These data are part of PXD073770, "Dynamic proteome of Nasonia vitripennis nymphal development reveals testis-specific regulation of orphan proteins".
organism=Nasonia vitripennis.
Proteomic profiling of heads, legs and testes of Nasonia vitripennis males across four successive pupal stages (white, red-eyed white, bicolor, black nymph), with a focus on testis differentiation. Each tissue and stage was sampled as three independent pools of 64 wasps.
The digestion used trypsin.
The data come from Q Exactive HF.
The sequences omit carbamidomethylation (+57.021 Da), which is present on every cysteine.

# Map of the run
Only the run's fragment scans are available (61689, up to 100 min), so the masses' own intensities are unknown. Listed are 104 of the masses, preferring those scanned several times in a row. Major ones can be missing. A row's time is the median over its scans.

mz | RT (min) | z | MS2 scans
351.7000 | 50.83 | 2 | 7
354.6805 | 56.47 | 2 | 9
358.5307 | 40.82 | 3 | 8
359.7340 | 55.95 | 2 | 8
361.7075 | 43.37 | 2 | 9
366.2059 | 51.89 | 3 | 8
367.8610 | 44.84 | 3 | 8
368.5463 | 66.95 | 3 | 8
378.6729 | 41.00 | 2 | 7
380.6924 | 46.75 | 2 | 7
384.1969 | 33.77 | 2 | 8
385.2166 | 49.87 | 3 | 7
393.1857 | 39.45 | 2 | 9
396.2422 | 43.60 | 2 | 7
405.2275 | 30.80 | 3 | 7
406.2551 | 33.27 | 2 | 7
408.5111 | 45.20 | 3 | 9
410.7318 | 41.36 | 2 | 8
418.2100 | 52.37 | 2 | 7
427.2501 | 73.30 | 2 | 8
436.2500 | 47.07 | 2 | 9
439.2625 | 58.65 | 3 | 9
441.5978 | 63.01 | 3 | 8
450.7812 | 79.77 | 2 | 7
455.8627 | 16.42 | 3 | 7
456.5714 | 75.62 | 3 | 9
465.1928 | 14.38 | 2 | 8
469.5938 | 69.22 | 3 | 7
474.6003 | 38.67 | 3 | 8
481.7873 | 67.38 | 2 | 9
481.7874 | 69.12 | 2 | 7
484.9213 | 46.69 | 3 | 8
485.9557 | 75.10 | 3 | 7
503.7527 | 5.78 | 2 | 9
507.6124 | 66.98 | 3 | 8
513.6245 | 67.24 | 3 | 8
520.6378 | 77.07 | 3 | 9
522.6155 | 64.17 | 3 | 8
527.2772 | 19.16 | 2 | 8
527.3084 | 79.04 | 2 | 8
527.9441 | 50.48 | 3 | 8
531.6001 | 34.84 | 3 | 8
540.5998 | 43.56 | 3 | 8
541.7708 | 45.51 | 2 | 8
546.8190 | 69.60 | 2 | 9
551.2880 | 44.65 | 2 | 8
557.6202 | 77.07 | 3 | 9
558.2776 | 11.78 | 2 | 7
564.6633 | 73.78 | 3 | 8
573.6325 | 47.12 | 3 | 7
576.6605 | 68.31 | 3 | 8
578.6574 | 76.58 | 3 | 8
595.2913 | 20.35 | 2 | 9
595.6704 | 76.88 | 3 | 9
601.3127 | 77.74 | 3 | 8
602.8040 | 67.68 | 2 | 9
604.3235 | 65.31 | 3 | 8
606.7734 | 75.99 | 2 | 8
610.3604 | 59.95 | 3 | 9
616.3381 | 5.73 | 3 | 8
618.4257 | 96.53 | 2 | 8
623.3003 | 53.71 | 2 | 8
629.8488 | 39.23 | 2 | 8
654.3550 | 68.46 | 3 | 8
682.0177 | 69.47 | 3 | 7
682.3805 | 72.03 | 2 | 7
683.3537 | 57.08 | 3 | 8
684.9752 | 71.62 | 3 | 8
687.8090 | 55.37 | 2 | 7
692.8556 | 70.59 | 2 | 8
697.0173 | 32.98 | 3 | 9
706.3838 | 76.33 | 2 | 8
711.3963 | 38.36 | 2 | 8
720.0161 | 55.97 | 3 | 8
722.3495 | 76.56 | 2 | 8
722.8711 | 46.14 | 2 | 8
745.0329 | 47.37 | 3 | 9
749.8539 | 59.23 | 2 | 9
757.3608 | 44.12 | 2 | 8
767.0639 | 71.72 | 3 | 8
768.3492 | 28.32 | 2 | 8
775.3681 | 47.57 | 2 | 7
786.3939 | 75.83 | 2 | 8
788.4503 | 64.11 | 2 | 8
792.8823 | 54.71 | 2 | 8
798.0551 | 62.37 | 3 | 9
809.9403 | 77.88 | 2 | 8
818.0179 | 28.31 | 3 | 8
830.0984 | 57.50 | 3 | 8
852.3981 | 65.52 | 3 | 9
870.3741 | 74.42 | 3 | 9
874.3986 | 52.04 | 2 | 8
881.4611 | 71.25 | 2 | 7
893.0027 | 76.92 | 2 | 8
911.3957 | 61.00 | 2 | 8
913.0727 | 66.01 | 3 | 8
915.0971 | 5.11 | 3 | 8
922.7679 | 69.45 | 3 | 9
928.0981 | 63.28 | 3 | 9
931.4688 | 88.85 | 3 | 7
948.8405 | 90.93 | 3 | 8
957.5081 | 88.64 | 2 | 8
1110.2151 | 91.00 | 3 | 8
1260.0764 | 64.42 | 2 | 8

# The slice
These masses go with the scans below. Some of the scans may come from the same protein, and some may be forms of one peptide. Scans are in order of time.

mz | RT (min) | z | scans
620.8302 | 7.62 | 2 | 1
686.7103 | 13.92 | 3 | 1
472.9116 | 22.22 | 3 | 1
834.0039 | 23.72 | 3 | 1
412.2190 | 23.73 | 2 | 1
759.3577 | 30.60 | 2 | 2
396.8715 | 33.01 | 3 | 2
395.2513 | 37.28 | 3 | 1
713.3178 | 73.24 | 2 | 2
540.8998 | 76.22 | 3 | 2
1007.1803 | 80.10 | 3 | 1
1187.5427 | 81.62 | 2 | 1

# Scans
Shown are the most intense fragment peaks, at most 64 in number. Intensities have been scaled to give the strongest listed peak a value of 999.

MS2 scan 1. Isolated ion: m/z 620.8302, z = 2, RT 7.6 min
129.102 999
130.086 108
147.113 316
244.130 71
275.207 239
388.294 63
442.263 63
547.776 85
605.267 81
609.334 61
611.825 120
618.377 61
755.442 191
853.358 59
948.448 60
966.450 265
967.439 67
Proposed peptide: (+42.01)-AEDKHTEIKK
Confidence: 99%
Explained peaks: 129.102: y1-H2O, 147.113: y1, 966.450: b8, 275.207: y2, 755.442: y6, 611.825: precursor-H2O++, 130.086: y1-NH3, 547.776: b9++, 605.267: b5-H2O, 244.130: int(DK), 388.294: y3, 618.377: y5, 948.448: b8-H2O, 853.358: b7

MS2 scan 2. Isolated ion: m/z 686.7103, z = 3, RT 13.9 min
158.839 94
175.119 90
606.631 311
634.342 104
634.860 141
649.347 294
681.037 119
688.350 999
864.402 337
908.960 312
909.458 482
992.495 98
Proposed peptide: not identified

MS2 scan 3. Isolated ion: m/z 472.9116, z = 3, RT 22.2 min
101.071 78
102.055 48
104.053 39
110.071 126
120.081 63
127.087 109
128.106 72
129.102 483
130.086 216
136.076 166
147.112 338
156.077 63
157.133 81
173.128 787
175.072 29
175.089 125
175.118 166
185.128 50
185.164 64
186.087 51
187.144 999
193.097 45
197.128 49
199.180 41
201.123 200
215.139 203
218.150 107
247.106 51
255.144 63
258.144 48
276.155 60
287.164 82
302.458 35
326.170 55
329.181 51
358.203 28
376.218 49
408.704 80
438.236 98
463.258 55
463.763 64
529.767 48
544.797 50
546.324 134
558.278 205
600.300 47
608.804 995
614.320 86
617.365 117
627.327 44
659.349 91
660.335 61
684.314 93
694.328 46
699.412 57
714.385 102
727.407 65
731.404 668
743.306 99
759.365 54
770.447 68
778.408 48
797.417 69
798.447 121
Proposed peptide: SITGLEQDQNRR
Confidence: 99%
Explained peaks: 608.804: y10++, 173.128: a2, 558.278: y9++, 201.123: b2, 175.118: y1, 287.164: y4++, 408.704: y6++, 101.071: Imm-Q, 529.767: y8++, 102.055: Imm-E
Probable co-eluting peptide: TINAGIQTK (2+), giving 147.112: y1, 215.139: b2, 329.181: b3, 376.218: y3, 546.324: y5, 731.404: y7

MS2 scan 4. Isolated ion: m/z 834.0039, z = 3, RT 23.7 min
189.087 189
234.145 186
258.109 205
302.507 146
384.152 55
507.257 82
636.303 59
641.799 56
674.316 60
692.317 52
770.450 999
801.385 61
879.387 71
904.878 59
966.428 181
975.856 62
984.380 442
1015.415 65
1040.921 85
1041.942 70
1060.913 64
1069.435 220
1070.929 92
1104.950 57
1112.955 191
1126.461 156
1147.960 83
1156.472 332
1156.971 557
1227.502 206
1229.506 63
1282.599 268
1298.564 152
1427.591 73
Proposed peptide: STSSGICNEHEATCSNEECISK
Confidence: 99%
Explained peaks: 1156.971: y20++ 13C, 984.380: y16++, 1156.472: y20++, 1069.435: y18++, 1227.502: y10, 258.109: b3-H2O, 1112.955: y19++, 189.087: b2, 234.145: y2, 966.428: y8, 1126.461: y9, 1040.921: y17++, 1147.960: y20-NH3++, 507.257: y4, 1427.591: y12, 879.387: y7, 1060.913: y18-NH3++, 975.856: y16-NH3++, 636.303: y5

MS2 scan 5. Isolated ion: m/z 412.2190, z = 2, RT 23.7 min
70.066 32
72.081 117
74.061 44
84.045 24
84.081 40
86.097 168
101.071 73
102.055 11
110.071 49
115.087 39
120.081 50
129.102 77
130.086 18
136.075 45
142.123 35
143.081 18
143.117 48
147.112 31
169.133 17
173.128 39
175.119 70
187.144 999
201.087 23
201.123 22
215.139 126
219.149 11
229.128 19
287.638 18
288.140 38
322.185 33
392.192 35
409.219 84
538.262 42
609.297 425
Proposed peptide: TIAEYAR
Confidence: 99%
Explained peaks: 187.144: a2, 609.297: y5, 86.097: Imm-L/I, 215.139: b2, 409.219: y3, 175.119: y1, 136.075: Imm-Y, 74.061: a1, 538.262: y4, 392.192: y3-NH3, 84.045: Imm-E-H2O, 201.087: int(AE), 229.128: y2-NH3, 102.055: Imm-E

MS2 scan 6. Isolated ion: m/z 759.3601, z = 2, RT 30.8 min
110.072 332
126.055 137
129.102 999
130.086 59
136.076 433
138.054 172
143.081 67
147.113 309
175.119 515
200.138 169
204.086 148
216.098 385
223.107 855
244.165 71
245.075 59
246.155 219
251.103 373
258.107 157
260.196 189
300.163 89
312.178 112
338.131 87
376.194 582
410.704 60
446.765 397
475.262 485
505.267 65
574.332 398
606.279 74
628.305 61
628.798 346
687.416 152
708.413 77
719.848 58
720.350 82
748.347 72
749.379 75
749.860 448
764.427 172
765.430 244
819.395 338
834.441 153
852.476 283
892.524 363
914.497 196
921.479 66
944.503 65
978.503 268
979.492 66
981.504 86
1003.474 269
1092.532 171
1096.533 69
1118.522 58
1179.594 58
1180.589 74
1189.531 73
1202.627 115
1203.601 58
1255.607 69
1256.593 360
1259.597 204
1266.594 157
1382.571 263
Proposed peptide: SYSSNGSM(+15.99)IVVSNR picked at isotope +1
Confidence: 90%
Explained peaks: 223.107: a2, 376.194: y3, 175.119: y1, 475.262: y4, 749.860: precursor-H2O++, 136.076: Imm-Y, 574.332: y5, 251.103: b2, 978.503: y9, 1092.532: y10, 1266.594: y12, 834.441: y7, 687.416: y6, 338.131: b3, 1180.589: y11 13C, 921.479: y8, 1179.594: y11

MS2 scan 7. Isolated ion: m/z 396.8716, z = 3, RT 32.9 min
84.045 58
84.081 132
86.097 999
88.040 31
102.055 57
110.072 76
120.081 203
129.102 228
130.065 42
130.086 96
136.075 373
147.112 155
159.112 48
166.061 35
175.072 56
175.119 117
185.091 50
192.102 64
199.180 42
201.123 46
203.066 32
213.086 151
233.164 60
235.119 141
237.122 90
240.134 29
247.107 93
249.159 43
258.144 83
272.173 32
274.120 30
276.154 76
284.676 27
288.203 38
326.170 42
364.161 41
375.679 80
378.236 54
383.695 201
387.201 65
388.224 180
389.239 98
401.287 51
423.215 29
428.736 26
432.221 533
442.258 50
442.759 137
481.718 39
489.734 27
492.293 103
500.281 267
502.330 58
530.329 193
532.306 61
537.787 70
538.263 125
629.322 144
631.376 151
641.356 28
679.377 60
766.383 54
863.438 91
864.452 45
Proposed peptide: LPDPHEPRDI
Confidence: 99%
Explained peaks: 86.097: Imm-L/I, 432.221: y7++, 500.281: y4, 383.695: y6++, 629.322: y5, 538.263: y9++, 863.438: y7, 110.072: Imm-H, 84.045: Imm-E-H2O, 102.055: Imm-E, 766.383: y6, 326.170: b3, 364.161: int(PHE), 88.040: Imm-D, 423.215: y7-H2O++, 489.734: y8++

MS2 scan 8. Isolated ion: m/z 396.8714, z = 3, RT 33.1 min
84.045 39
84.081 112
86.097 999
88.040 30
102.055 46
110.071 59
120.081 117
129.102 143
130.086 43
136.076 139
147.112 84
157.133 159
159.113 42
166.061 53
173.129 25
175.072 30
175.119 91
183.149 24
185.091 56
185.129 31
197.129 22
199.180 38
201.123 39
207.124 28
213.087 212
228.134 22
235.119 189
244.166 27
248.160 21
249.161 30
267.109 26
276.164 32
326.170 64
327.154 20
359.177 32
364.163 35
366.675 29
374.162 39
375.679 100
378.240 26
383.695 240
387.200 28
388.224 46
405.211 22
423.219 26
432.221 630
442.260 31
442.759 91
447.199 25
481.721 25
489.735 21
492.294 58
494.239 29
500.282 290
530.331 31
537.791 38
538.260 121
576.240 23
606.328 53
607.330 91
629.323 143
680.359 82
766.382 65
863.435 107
The same precursor as scan 7 and at about the same time. Recurring here: scan 7's y4, y5, y6, y6++, y7, y7++, y8++ and y9++.
Proposed peptide: LPDPHEPRDI
Confidence: 99%
Explained peaks: 86.097: Imm-L/I, 432.221: y7++, 500.282: y4, 383.695: y6++, 213.087: int(PD), 235.119: int(PH), 629.323: y5, 538.260: y9++, 863.435: y7, 766.382: y6, 326.170: b3, 110.071: Imm-H, 185.091: int(PD-CO), 102.055: Imm-E, 84.045: Imm-E-H2O, 364.163: int(PHE), 359.177: y9+++, 88.040: Imm-D, 207.124: int(PH-CO), 267.109: int(HE), 423.219: b4, 447.199: int(PDPH), 183.149: a2, 576.240: int(PDPHE), 405.211: b4-H2O, 489.735: y8++

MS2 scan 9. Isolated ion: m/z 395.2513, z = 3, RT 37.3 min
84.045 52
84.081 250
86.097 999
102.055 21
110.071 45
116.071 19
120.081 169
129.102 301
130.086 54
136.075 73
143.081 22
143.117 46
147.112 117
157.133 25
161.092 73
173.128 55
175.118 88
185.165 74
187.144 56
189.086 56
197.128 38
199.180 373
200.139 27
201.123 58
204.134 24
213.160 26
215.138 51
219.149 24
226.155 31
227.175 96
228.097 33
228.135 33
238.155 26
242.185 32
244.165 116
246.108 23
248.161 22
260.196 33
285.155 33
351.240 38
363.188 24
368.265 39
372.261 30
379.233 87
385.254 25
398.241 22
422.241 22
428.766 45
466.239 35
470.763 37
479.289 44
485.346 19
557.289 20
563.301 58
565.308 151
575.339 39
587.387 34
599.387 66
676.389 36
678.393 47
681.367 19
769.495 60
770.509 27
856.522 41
Proposed peptide: IITSGINLKPK
Confidence: 99%
Explained peaks: 86.097: Imm-L/I, 199.180: a2, 129.102: y1-H2O, 84.081: Imm-K-NH3, 147.112: y1, 244.165: y2, 227.175: b2, 161.092: int(TS-CO), 599.387: y5, 769.495: y7, 187.144: int(IT-CO), 189.086: int(TS), 130.086: y1-NH3, 215.138: int(IT), 428.766: y8++, 479.289: y9++, 856.522: y8, 197.128: int(IT-H2O), 228.097: int(TSG-H2O), 228.135: int(IN), 285.155: int(GIN), 242.185: int(LK), 226.155: y2-H2O, 372.261: y3, 200.139: int(IN-CO), 385.254: y7++, 246.108: int(TSG), 398.241: int(GINL), 485.346: y4

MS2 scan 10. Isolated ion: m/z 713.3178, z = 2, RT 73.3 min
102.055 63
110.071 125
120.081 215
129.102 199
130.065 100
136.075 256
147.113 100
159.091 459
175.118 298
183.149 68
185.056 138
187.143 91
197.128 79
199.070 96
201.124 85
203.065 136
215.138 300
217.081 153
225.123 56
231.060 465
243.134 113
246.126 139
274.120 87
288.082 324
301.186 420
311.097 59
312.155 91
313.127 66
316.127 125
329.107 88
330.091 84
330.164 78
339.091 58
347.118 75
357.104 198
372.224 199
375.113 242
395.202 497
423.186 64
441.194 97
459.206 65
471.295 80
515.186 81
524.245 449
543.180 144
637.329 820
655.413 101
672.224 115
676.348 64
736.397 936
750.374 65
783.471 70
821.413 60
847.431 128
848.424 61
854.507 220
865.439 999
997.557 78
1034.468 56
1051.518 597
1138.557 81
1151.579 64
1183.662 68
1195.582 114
Proposed peptide: unknown
Several fragments fit a peptide of similar m/z: ELSEIAQAIVAPGK (2+), giving 147.113: y1, 243.134: b2, 301.186: y3, 330.164: b3, 372.224: y4, 459.206: b4, 471.295: y5, 655.413: y7, 783.471: y8, 854.507: y9, 1183.662: y12

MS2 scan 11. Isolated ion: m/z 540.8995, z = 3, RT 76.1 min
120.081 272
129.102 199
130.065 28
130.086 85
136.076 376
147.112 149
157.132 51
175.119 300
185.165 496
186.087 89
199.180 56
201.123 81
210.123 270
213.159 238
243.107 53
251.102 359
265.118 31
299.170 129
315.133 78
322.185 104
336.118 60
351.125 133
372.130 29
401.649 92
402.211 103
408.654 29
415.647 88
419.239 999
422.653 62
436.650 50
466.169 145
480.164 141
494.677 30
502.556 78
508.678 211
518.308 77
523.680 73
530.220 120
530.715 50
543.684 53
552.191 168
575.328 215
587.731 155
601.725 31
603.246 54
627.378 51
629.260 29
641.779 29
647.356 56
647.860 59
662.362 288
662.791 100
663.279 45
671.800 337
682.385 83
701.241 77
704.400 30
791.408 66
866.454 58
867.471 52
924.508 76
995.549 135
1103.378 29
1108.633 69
Proposed peptide: unassigned

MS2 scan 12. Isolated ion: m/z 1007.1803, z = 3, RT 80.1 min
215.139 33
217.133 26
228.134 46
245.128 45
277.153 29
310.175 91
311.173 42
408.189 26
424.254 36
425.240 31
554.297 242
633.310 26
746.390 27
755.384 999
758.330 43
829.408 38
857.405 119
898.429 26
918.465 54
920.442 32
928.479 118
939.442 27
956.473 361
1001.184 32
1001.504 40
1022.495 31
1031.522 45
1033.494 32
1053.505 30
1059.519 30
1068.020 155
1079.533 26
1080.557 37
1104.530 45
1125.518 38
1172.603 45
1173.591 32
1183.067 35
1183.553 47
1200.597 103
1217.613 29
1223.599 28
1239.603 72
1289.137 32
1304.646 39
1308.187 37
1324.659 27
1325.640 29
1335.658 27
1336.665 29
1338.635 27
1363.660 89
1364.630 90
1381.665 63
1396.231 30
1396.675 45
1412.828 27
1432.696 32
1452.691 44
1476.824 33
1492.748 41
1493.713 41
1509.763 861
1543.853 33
Proposed peptide: QVTLVLDDPAGNSYIQSLADNGTDDRLK picked at isotope +1
Confidence: 90%
Explained peaks: 1509.763: precursor++, 1068.020: y20++, 1200.597: y11-NH3, 1239.603: y23++, 918.465: y8, 228.134: b2, 1104.530: y10, 311.173: b3-H2O, 1304.646: y12, 1125.518: y21++, 424.254: b4-H2O, 1183.067: y22++, 1289.137: y24++, 1432.696: y13, 1033.494: y9, 425.240: b4-NH3, 1059.519: y20-NH3++, 1217.613: y11, 1336.665: y25-H2O++, 898.429: y16++

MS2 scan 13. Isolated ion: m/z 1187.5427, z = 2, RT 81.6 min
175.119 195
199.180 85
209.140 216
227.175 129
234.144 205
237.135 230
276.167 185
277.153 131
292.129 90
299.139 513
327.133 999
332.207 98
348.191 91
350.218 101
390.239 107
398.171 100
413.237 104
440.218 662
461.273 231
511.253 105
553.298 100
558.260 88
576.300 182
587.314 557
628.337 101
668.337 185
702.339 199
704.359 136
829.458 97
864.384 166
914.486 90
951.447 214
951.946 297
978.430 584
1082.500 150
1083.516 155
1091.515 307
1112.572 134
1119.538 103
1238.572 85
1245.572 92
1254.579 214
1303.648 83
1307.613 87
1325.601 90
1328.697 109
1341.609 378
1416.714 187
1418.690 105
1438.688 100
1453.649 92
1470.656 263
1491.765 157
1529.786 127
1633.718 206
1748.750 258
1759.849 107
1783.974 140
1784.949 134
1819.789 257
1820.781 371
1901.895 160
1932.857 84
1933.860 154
Proposed peptide: YYLLADYESYINCQDQVSK picked at isotope +2
Confidence: 99%
Explained peaks: 327.133: b2, 440.218: b3, 978.430: y8, 299.139: a2, 1341.609: y11, 1820.781: y15 13C, 1091.515: y9, 1470.656: y12, 1748.750: y14, 1819.789: y15, 461.273: y4, 1254.579: y10, 1633.718: y13, 234.144: y2, 576.300: y5, 864.384: y7, 1933.860: y16 13C, 704.359: y6, 277.153: int(YL), 227.175: int(LL), 390.239: int(YLL), 413.237: int(LLAD), 553.298: b4, 199.180: int(LL-CO), 1932.857: y16

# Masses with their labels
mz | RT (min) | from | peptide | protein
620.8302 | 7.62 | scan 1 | (+42.01)-AEDKHTEIKK | Zinc finger protein ZPR1 (A0A7M7LRH4)
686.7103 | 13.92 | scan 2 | not assigned | -
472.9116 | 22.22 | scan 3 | SITGLEQDQNRR | Zinc finger protein ZPR1 (A0A7M7LRH4)
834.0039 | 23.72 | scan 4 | STSSGICNEHEATCSNEECISK | Basement membrane-specific heparan sulfate proteoglycan core protein (A0A7M7T6Q4)
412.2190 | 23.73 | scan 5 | TIAEYAR | Alpha-1,4 glucan phosphorylase (A0A7M7H8P1)
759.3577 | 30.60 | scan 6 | SYSSNGSM(+15.99)IVVSNR picked at isotope +1 | Trehalose-6-phosphate synthase (A0A7M7IZH9)
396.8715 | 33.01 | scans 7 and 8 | LPDPHEPRDI | Alpha-1,4 glucan phosphorylase (A0A7M7H8P1)
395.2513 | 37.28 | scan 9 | IITSGINLKPK | Basement membrane-specific heparan sulfate proteoglycan core protein (A0A7M7T6Q4)
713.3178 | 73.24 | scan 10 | not assigned | -
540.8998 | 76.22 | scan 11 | not assigned | -
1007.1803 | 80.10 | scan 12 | QVTLVLDDPAGNSYIQSLADNGTDDRLK picked at isotope +1 | Zinc finger protein ZPR1 (A0A7M7LRH4)
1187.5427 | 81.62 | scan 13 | YYLLADYESYINCQDQVSK picked at isotope +2 | Alpha-1,4 glucan phosphorylase (A0A7M7H8P1)

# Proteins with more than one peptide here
- Scans 1, 3 and 12: 3 peptides of Zinc finger protein ZPR1 (100115924, A0A7M7LRH4). These scans cover residues 2-11, 137-148 and 392-419 of its 443 residues.
- Scans 4 and 9: 2 peptides of Basement membrane-specific heparan sulfate proteoglycan core protein (A0A7M7T6Q4). These scans cover residues 739-760 and 1388-1398 of its 3224 residues.
- Scans 5, 7, 8 and 13: 3 peptides of Alpha-1,4 glucan phosphorylase (100117812, A0A7M7H8P1). These scans cover residues 772-790, 817-823 and 835-844 of its 844 residues.